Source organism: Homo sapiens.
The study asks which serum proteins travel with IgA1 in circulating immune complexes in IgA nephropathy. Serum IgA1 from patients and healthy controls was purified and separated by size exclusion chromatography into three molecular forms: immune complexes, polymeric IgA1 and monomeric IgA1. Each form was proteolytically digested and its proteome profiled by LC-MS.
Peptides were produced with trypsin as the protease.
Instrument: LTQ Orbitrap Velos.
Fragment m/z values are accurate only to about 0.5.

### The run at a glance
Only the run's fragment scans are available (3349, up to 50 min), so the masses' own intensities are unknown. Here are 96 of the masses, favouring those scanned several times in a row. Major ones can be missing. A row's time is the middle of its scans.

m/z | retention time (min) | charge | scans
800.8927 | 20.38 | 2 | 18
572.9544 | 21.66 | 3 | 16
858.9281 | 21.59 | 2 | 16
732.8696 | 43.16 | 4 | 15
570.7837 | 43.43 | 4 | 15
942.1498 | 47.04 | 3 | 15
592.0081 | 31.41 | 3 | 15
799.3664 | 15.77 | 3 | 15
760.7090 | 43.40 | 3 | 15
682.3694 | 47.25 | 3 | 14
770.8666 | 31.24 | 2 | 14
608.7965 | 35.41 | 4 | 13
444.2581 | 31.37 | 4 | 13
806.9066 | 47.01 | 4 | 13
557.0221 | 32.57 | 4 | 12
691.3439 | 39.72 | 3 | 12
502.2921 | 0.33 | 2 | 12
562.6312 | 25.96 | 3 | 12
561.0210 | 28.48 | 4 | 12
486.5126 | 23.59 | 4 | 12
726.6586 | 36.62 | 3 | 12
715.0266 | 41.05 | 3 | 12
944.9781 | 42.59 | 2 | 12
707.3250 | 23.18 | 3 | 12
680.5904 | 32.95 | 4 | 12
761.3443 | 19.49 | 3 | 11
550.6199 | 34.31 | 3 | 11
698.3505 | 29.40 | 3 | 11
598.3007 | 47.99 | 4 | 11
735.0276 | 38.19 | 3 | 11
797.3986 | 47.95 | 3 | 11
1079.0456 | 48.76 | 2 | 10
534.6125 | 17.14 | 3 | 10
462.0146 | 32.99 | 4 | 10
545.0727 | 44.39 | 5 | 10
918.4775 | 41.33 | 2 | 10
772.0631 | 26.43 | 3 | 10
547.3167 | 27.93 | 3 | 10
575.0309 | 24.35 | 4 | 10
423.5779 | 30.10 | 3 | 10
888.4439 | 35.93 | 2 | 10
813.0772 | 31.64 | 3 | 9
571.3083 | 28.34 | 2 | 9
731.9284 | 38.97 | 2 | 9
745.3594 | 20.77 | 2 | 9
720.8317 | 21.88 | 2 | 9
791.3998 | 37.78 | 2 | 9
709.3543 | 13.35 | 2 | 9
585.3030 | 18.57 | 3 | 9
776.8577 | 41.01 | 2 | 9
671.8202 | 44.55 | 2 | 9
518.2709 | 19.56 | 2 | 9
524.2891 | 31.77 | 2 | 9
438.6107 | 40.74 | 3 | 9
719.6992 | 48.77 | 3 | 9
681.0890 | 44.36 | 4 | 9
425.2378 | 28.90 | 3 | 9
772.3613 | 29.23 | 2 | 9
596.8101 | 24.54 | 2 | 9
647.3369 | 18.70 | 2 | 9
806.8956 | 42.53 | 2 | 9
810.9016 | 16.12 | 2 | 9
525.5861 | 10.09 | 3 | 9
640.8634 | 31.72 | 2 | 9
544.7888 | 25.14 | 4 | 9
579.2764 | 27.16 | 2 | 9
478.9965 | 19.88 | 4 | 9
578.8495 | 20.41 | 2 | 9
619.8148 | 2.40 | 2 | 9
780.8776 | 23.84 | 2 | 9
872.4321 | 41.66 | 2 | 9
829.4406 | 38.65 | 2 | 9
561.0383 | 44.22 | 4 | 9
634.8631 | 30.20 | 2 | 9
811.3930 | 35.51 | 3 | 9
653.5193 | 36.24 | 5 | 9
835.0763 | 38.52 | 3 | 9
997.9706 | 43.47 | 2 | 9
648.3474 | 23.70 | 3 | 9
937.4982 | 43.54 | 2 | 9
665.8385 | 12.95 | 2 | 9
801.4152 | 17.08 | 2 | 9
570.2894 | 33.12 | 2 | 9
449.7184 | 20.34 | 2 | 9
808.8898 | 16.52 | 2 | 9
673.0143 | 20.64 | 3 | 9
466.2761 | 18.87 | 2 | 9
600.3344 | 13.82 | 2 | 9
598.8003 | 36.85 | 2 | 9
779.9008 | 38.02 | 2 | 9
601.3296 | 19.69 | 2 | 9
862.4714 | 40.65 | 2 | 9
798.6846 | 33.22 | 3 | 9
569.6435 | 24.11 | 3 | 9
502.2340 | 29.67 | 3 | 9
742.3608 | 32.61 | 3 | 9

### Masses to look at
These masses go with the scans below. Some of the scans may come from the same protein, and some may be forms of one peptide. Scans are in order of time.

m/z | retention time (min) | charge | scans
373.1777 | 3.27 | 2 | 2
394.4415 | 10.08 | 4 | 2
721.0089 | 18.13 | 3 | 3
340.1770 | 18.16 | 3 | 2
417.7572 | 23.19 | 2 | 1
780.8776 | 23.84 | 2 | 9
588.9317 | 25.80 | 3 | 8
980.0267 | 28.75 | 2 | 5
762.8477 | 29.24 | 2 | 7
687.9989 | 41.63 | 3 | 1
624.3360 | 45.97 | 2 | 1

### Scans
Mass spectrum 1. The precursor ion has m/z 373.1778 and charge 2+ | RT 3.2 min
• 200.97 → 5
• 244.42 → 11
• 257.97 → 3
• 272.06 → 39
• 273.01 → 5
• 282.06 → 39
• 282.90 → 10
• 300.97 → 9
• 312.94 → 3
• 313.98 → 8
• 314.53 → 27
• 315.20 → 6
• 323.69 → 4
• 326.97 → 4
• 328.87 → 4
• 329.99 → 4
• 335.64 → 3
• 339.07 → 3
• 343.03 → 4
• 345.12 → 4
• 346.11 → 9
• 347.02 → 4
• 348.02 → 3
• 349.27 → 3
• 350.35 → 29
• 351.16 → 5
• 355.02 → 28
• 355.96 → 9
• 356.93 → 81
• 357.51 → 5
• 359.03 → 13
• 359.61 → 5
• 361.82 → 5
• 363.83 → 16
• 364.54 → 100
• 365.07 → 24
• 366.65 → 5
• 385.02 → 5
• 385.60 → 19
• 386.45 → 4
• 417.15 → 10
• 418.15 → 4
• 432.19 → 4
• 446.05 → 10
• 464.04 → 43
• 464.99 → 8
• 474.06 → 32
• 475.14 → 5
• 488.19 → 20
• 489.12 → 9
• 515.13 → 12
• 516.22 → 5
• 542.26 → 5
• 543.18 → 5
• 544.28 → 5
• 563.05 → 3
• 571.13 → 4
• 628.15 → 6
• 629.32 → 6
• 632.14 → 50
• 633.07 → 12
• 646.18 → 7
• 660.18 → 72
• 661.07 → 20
Proposed sequence: unknown

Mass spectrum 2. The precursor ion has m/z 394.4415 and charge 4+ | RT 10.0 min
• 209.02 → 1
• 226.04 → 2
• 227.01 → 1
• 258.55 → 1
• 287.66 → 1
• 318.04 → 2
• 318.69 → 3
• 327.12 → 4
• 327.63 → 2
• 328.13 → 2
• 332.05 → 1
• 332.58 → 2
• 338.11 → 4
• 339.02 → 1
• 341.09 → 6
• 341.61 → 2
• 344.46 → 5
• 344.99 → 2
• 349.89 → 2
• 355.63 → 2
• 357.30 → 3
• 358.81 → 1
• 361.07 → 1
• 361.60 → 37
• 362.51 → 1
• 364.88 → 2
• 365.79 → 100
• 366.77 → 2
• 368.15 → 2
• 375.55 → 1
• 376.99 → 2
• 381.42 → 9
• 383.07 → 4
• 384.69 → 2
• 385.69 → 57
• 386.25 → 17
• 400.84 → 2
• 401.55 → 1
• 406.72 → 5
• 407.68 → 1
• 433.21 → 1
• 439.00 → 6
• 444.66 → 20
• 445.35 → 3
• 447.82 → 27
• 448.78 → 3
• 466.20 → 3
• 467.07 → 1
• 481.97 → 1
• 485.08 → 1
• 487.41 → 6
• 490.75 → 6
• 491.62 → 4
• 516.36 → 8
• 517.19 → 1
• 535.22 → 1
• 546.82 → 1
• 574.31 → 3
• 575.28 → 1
Proposed sequence: DKNWHDKGQQYR (99%)
Annotated peaks: y2 (338.11) | y10^3+ (444.66) | y7^2+ (447.82) | y3 (466.20) | y3 isotope (467.07)

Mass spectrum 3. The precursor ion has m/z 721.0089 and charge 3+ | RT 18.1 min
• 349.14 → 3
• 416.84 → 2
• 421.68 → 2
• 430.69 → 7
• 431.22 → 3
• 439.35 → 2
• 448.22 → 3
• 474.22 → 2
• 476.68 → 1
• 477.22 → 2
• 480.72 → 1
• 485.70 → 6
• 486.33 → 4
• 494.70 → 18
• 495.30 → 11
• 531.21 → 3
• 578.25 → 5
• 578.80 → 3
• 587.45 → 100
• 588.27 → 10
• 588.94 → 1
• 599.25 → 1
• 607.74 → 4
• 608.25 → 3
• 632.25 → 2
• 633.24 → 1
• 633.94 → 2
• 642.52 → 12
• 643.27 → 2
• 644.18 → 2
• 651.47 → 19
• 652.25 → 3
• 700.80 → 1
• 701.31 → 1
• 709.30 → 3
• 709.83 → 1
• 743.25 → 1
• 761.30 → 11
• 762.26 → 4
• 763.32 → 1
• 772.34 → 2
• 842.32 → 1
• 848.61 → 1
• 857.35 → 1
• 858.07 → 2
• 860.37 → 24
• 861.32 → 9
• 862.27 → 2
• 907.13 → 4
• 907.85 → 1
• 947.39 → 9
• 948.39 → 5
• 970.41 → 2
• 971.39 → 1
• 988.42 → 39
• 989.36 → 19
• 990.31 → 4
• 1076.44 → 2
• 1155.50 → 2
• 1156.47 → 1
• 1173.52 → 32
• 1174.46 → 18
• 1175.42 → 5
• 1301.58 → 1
Proposed sequence: not identified

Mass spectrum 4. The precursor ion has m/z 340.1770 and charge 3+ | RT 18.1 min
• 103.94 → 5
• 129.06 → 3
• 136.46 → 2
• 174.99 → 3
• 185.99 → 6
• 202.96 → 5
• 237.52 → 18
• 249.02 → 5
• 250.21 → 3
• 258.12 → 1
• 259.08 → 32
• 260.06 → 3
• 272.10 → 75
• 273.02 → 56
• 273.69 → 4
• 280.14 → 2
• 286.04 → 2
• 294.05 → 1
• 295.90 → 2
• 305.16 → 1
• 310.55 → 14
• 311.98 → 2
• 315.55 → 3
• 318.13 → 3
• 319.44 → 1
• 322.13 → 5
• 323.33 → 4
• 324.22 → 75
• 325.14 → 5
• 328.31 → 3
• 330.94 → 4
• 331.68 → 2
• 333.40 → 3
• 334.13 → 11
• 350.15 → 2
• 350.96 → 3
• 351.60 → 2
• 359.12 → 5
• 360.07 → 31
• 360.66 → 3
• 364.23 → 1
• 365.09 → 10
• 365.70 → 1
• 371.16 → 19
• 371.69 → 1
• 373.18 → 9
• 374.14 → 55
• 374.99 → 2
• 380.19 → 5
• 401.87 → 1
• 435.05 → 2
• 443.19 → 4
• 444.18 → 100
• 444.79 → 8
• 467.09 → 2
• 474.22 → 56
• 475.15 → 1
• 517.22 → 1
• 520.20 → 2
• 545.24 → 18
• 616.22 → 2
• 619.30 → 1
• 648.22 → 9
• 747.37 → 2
Proposed sequence: MKDGLCVPR (99%)
Annotated peaks: y1 (174.99) | y4^2+ (237.52) | y2 (272.10) | prec-H2O^3+ (334.13) | b7-H2O^2+ (365.09) | y3 (371.16) | b7^2+ (374.14) | y7^2+ (380.19) | y8^2+ (444.18) | y4 (474.22) | y4 isotope (475.15) | b5 (545.24) | b6 (648.22)

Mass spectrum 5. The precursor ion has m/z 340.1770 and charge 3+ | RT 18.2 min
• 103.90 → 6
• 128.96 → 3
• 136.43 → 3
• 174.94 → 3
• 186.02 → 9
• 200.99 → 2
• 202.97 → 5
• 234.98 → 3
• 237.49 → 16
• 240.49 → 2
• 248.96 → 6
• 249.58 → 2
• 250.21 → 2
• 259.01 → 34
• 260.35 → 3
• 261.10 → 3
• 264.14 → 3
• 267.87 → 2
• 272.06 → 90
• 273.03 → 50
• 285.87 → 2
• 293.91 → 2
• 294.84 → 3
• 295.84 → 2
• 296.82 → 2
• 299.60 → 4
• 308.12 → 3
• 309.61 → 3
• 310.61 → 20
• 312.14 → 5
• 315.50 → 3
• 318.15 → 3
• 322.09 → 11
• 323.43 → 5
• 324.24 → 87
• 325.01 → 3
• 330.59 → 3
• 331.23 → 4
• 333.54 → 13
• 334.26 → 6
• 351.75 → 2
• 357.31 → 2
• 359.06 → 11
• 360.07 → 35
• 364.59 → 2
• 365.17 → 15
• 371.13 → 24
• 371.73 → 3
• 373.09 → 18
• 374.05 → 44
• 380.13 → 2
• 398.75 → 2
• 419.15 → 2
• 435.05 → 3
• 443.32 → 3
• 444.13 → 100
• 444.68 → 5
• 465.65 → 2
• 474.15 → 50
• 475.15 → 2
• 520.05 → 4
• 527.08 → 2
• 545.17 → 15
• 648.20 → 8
Same precursor as scan 4 and at about the same time. The peaks in common include scan 4's b7^2+, y1, y2, y3, y4, y4^2+, y7^2+ and y8^2+.
Proposed sequence: MKDGLCVPR (99%)
Annotated peaks: y1 (174.94) | y3^2+ (186.02) | y4^2+ (237.49) | y2 (272.06) | b7-H2O^2+ (365.17) | y3 (371.13) | b7^2+ (374.05) | y7^2+ (380.13) | y8^2+ (444.13) | y4 (474.15) | y4 isotope (475.15) | b5 (545.17) | b6 (648.20)

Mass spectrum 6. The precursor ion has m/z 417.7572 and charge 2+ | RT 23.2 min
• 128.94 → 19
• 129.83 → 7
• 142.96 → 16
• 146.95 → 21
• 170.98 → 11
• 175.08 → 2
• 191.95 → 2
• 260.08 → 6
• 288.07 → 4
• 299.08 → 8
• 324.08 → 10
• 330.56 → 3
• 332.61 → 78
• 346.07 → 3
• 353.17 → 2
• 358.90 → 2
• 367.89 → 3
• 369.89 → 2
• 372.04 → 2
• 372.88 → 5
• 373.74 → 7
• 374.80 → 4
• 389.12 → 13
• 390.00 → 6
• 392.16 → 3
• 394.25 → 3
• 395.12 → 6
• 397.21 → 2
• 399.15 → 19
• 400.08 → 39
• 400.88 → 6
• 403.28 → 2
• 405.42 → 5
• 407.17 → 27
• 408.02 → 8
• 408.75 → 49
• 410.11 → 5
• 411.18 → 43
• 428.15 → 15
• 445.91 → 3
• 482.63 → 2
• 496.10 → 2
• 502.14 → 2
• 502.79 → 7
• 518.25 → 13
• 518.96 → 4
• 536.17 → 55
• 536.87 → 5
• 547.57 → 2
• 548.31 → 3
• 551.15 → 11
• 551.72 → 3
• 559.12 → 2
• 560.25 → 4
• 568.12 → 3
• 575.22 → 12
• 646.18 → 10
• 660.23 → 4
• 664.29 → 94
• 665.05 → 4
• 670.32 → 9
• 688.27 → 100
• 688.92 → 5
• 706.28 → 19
Proposed sequence: GLKEFLK (99%)
Annotated peaks: y1-H2O (128.94) | a2 (142.96) | y1 (146.95) | b2 (170.98) | y2 (260.08) | b3 (299.08) | y5^2+ (332.61) | y3-H2O or y6^2+ (389.12) | y3 (407.17) | y3 isotope (408.02) | prec-H2O^2+ (408.75) | b4-H2O (410.11) | b4 (428.15) | y4-H2O (518.25) | y4 (536.17) | b5 (575.22) | y5-H2O (646.18) | y5 (664.29) | b6-H2O (670.32) | b6 (688.27)

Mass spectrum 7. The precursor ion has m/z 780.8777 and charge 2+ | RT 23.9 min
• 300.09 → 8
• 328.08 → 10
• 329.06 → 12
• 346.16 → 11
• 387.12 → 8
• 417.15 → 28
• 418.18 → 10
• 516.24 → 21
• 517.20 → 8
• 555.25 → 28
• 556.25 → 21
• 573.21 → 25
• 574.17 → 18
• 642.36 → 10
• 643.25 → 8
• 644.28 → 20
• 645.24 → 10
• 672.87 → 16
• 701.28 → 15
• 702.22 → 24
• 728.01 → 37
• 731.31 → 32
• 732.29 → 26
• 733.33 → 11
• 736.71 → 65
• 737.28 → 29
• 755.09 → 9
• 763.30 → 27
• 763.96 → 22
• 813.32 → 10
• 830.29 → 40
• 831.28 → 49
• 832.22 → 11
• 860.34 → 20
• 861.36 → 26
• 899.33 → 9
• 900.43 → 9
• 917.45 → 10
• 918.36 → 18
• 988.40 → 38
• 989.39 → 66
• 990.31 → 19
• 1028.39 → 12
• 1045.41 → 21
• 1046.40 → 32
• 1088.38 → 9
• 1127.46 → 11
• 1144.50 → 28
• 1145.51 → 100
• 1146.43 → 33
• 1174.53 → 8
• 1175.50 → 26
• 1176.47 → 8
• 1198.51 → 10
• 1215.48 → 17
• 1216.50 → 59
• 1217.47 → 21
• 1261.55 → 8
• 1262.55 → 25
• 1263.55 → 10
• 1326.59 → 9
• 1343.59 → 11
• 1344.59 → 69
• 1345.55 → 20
Proposed sequence: DALSSVQESQVAQQA (99%)
Annotated peaks: b3 (300.09) | y3-H2O (328.08) | y3-NH3 (329.06) | y3 (346.16) | b4 (387.12) | y4 (417.15) | y4 isotope (418.18) | y5 (516.24) | y5 isotope (517.20) | b6-H2O (555.25) | b6 (573.21) | y6 (644.28) | y6 isotope (645.24) | b7 (701.28) | y7 (731.31) | b8-NH3 (813.32) | b8 (830.29) | y8 (860.34) | b9-H2O (899.33) | b9-NH3 (900.43) | b9 (917.45) | y9 (988.40) | b10-NH3 (1028.39) | b10 (1045.41) | b11-NH3 (1127.46) | b11 (1144.50) | y11 (1174.53) | b12-NH3 (1198.51) | b12 (1215.48) | y12 (1261.55) | b13-NH3 (1326.59) | b13 (1343.59)

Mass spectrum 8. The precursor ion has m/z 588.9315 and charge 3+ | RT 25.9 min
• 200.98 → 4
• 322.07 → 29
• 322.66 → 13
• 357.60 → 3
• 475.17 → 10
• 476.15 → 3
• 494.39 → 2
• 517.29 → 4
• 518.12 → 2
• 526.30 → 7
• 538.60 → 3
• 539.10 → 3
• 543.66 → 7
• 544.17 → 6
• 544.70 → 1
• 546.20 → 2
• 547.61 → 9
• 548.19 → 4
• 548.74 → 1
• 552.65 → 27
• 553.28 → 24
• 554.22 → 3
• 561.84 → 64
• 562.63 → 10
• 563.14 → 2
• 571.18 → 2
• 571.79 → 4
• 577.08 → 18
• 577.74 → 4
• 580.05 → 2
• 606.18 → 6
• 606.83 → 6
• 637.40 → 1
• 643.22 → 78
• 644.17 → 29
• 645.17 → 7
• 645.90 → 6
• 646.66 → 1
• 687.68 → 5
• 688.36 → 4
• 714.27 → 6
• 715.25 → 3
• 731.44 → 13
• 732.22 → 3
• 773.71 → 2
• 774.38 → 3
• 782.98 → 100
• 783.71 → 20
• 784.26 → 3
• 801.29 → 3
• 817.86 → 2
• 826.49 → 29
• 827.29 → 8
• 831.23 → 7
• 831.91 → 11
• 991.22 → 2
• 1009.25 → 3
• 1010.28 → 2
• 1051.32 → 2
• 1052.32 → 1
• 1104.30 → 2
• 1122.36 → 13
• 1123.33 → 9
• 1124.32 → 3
Proposed sequence: LSCSYSHWSAPAPQCK (99%)
Annotated peaks: b2 (200.98) | y6^2+ (322.07) | y7^2+ (357.60) | y4 (475.17) | y4 isotope (476.15) | y5 (546.20) | b10-H2O^2+ (552.65) | b10^2+ (561.84) | y11^2+ (606.18) | y6 (643.22) | y6 isotope (644.17) | b12^2+ (645.90) | y12^2+ (687.68) | y7 (714.27) | y7 isotope (715.25) | y13^2+ (731.44) | y14^2+ (782.98) | y8 (801.29) | y15^2+ (826.49) | b9 (1051.32) | b9 isotope (1052.32) | b10 (1122.36) | b10 isotope (1123.33)

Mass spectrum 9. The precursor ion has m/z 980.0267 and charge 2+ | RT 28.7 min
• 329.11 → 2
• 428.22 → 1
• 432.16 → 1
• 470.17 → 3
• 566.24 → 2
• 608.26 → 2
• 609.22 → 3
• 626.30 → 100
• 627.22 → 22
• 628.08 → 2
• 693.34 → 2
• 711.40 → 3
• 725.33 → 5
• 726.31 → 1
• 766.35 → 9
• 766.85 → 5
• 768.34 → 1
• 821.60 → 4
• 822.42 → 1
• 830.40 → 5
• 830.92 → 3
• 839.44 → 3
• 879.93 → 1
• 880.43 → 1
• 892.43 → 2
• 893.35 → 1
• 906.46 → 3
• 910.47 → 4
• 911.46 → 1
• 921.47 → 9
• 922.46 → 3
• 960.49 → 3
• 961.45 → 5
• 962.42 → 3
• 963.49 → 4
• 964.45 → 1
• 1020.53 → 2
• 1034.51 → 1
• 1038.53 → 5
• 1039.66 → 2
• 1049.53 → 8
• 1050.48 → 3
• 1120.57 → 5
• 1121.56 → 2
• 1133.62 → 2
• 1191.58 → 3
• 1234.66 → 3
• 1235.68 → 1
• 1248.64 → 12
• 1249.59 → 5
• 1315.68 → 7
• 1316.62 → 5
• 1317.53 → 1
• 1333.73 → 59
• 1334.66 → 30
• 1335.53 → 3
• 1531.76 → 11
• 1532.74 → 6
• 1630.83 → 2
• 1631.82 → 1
Proposed sequence: TVVQPSVGAAAGPVVPPCPGR (99%)
Annotated peaks: b4 (428.22) | y4 (432.16) | y6-H2O (608.26) | y6-NH3 (609.22) | y6 (626.30) | y6 isotope (627.22) | b7-H2O (693.34) | b7 (711.40) | y7 (725.33) | y7 isotope (726.31) | y17^2+ (766.35) | y18^2+ (830.40) | b9 (839.44) | b10-H2O (892.43) | b10 (910.47) | b10 isotope (911.46) | y9 (921.47) | y9 isotope (922.46) | y10-H2O (960.49) | y10-NH3 (961.45) | y10-NH3 isotope (962.42) | b11-H2O (963.49) | b12-H2O (1020.53) | b12 (1038.53) | b12 isotope (1039.66) | y11 (1049.53) | y11 isotope (1050.48) | y12 (1120.57) | y12 isotope (1121.56) | y13 (1191.58) | b14 (1234.66) | b14 isotope (1235.68) | y14 (1248.64) | y14 isotope (1249.59) | b15-H2O (1315.68) | b15 (1333.73) | b15 isotope (1334.66) | y17 (1531.76) | y17 isotope (1532.74) | b18 (1630.83) | b18 isotope (1631.82)

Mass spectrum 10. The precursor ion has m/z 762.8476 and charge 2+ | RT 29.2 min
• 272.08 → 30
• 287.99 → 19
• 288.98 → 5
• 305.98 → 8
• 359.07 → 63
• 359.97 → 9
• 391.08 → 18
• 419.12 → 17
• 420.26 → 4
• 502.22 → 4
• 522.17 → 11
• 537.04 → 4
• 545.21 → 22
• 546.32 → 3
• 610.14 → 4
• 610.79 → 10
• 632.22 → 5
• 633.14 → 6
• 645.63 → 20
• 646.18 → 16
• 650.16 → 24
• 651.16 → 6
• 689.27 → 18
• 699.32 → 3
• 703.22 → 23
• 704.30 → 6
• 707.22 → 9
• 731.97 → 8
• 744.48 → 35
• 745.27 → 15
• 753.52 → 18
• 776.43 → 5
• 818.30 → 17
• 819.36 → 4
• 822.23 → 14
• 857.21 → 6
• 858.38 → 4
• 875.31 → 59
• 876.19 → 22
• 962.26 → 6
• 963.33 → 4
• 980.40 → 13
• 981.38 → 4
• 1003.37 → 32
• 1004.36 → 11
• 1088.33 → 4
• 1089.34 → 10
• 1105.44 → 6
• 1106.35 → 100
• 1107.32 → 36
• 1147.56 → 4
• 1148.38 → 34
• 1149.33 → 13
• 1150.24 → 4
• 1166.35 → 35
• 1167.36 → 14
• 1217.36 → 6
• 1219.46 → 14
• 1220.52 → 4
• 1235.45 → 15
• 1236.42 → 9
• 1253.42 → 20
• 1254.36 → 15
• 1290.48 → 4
Proposed sequence: FSAICQGDGTWSPR (99%)
Annotated peaks: y2 (272.08) | b3-H2O (287.99) | b3 (305.98) | y3 (359.07) | y3 isotope (359.97) | a4 (391.08) | b4 (419.12) | b4 isotope (420.26) | y9^2+ (502.22) | b5 (522.17) | y4 (545.21) | y4 isotope (546.32) | y11^2+ (610.14) | b6-H2O (632.22) | b6-NH3 (633.14) | y12^2+ (645.63) | y5 (646.18) | b6 (650.16) | b6 isotope (651.16) | y13^2+ or b7-H2O (689.27) | y6 (703.22) | y6 isotope (704.30) | b7 (707.22) | y7 (818.30) | y7 isotope (819.36) | b8 (822.23) | y8-H2O (857.21) | y8-H2O isotope (858.38) | y8 (875.31) | y8 isotope (876.19) | b10-H2O (962.26) | b10 (980.40) | b10 isotope (981.38) | y9 (1003.37) | y9 isotope (1004.36) | y10-H2O (1088.33) | y10-NH3 (1089.34) | y10 (1106.35) | y10 isotope (1107.32) | b11-H2O (1148.38) | b11 (1166.35) | b11 isotope (1167.36) | y11 (1219.46) | y11 isotope (1220.52) | b12-H2O (1235.45) | b12 (1253.42) | b12 isotope (1254.36) | y12 (1290.48)

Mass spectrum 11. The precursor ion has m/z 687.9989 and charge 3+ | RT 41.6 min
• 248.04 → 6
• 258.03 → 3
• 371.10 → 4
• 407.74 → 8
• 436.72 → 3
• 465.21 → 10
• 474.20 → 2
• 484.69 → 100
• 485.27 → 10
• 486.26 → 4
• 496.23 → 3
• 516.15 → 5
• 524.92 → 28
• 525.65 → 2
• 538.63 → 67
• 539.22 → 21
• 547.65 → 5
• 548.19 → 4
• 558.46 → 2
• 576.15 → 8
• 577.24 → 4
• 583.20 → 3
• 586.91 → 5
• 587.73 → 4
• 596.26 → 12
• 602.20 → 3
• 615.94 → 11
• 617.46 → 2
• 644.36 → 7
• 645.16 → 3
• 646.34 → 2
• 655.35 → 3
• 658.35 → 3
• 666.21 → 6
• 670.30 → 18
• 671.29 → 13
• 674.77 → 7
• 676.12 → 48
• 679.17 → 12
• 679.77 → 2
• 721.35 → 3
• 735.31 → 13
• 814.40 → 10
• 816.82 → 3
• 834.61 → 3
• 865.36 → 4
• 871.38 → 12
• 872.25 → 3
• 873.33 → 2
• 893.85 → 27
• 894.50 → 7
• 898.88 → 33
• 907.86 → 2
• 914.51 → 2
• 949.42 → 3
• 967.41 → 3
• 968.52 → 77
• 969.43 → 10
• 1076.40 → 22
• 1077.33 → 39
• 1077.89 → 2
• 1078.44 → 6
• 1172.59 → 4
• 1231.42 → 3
Proposed sequence: QFGPYCGHGFPGPLNIETK (99%)
Annotated peaks: b2-H2O (258.03) | y7^2+ (407.74) | b9-H2O^2+ (465.21) | b9^2+ (474.20) | y9^2+ (484.69) | b10-H2O^2+ (538.63) | b10^2+ (547.65) | y10^2+ (558.46) | b5-NH3 (576.15) | b5-NH3 isotope (577.24) | y11^2+ (586.91) | b11^2+ (596.26) | b12-H2O^2+ (615.94) | y12^2+ (655.35) | b6-NH3 (679.17) | y14^2+ or b7-H2O (735.31) | y7 (814.40) | y15^2+ (816.82) | y16^2+ (865.36) | y8 (871.38) | y17^2+ (893.85) | b17-H2O^2+ (898.88) | b17^2+ (907.86) | y18^2+ (967.41) | y9 (968.52) | y9 isotope (969.43) | b10-H2O (1076.40) | y11 (1172.59)

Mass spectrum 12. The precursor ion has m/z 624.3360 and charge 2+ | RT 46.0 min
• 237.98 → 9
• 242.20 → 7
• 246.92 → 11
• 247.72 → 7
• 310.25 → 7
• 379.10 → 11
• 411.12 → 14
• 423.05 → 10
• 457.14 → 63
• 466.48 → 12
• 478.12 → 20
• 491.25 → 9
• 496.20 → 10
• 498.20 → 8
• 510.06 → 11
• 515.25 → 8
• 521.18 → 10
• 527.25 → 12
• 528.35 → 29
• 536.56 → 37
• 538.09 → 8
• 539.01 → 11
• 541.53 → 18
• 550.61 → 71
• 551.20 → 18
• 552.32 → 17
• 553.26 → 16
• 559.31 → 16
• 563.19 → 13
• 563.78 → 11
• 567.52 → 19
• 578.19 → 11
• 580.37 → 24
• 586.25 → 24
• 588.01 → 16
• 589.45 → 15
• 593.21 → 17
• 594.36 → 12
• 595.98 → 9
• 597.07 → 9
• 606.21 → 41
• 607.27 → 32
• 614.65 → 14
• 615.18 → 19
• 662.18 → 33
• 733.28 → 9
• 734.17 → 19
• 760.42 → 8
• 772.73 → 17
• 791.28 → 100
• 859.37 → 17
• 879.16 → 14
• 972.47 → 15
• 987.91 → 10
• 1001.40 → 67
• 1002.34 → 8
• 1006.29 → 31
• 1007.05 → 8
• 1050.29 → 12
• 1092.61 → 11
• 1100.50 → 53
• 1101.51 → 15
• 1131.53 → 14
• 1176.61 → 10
Proposed sequence: LKSWFEPLVE (99%)
Annotated peaks: b2 (242.20) | y2 (246.92) | y4 (457.14) | b4-NH3 (498.20) | b4 (515.25) | b9^2+ (550.61) | y5 (586.25) | prec-H2O^2+ (615.18) | b5 (662.18) | y6 (733.28) | b6 (791.28) | b8 (1001.40) | b8 isotope (1002.34) | y8 (1006.29) | b9 (1100.50) | b9 isotope (1101.51)

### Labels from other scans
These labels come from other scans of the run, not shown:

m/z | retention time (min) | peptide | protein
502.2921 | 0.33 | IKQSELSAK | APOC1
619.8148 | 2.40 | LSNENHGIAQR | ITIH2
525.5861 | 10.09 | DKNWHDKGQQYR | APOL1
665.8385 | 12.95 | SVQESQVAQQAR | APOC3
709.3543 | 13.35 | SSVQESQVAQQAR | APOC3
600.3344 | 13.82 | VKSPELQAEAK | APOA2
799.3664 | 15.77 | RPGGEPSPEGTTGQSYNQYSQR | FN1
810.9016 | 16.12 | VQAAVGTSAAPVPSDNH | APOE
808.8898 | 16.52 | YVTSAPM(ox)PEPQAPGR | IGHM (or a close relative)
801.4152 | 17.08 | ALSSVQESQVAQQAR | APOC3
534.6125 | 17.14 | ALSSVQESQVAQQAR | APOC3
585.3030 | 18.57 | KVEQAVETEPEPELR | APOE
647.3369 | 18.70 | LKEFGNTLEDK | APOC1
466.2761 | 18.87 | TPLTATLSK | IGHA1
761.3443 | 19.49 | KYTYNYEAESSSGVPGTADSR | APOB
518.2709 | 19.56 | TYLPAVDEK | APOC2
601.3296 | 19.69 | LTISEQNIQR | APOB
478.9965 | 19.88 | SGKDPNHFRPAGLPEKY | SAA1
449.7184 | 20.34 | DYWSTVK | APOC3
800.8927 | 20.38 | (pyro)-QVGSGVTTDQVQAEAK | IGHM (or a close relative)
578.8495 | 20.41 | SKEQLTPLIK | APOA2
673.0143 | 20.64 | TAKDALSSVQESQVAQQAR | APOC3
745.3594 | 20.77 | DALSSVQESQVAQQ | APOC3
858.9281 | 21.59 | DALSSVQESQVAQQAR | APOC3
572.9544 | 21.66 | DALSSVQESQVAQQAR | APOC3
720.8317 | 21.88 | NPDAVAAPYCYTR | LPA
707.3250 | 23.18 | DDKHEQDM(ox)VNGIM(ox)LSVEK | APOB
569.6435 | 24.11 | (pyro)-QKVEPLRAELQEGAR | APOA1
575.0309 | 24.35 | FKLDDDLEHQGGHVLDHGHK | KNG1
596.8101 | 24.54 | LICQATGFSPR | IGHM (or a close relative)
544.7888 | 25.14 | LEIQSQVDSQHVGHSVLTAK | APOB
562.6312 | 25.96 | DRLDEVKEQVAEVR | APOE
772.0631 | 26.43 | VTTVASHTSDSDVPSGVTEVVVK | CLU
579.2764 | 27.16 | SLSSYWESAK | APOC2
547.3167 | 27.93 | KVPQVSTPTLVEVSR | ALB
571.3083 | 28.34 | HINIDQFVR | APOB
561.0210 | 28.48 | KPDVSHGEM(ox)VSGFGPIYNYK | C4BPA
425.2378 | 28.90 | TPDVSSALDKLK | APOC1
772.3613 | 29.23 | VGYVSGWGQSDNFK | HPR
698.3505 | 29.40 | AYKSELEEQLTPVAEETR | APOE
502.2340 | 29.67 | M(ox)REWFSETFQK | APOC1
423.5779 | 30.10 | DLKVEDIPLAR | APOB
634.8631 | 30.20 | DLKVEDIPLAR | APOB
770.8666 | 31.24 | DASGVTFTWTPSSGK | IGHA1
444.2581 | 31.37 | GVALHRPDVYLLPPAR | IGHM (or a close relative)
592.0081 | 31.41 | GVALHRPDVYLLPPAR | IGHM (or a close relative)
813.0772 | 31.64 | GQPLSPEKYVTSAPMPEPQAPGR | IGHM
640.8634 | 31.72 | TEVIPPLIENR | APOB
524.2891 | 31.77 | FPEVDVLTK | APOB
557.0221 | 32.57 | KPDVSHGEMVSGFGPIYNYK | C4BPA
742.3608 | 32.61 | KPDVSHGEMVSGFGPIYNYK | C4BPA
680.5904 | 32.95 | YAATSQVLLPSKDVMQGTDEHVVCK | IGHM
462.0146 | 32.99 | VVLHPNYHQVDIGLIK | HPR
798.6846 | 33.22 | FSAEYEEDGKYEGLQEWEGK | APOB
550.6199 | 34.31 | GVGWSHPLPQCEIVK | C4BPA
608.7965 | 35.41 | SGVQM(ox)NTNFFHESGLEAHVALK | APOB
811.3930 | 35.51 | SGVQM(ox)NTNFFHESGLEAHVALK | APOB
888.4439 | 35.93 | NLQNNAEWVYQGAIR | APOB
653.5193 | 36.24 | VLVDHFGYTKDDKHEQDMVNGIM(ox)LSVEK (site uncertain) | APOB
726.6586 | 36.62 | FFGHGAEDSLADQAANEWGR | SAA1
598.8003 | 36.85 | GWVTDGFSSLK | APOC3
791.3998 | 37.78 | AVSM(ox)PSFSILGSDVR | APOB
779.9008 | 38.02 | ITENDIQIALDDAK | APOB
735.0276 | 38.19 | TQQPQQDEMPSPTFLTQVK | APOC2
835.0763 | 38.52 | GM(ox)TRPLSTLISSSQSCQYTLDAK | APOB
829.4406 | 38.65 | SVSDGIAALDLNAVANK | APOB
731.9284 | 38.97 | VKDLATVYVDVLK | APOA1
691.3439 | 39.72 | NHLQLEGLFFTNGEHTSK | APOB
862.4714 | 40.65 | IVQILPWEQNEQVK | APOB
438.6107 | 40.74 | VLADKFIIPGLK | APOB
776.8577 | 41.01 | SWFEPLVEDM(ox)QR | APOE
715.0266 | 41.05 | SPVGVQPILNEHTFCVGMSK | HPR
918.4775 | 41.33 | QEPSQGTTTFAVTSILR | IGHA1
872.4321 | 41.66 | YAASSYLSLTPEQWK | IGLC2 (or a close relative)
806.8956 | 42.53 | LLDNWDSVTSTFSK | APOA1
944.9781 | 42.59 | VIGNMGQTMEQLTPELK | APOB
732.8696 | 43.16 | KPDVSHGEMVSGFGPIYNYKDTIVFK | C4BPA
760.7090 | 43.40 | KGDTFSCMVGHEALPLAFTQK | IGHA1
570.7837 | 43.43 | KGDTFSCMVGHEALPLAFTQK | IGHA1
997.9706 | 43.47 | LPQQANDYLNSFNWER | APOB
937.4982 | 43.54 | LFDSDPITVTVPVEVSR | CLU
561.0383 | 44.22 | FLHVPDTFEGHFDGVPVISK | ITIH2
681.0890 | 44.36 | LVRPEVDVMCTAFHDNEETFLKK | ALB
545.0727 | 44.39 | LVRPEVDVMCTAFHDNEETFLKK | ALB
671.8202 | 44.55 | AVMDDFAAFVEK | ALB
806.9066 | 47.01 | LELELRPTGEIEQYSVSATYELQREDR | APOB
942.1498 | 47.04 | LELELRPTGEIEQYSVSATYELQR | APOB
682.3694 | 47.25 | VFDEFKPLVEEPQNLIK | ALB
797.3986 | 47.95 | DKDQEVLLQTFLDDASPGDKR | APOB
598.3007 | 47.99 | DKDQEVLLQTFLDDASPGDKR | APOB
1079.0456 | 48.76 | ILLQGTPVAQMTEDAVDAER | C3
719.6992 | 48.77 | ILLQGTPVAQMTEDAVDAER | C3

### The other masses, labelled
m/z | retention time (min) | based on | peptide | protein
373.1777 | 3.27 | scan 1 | unassigned | -
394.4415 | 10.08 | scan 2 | DKNWHDKGQQYR | APOL1
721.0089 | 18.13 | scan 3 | unassigned | -
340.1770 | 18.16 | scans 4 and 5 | MKDGLCVPR | APOM
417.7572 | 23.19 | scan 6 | GLKEFLK | APOB
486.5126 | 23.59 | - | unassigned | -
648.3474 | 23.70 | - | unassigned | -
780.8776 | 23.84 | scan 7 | DALSSVQESQVAQQA | APOC3
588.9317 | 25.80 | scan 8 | LSCSYSHWSAPAPQCK | C4BPA
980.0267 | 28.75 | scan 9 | TVVQPSVGAAAGPVVPPCPGR | AHSG
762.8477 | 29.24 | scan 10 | FSAICQGDGTWSPR | C4BPA
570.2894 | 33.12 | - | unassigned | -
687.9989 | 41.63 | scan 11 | QFGPYCGHGFPGPLNIETK | C1S
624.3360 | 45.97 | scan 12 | LKSWFEPLVE | APOE

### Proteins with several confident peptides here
- Scans 8 and 10: 2 peptides of C4b-binding protein alpha chain (C4BPA, P04003). These scans cover residues 405-418 and 466-481 of its 597 residues.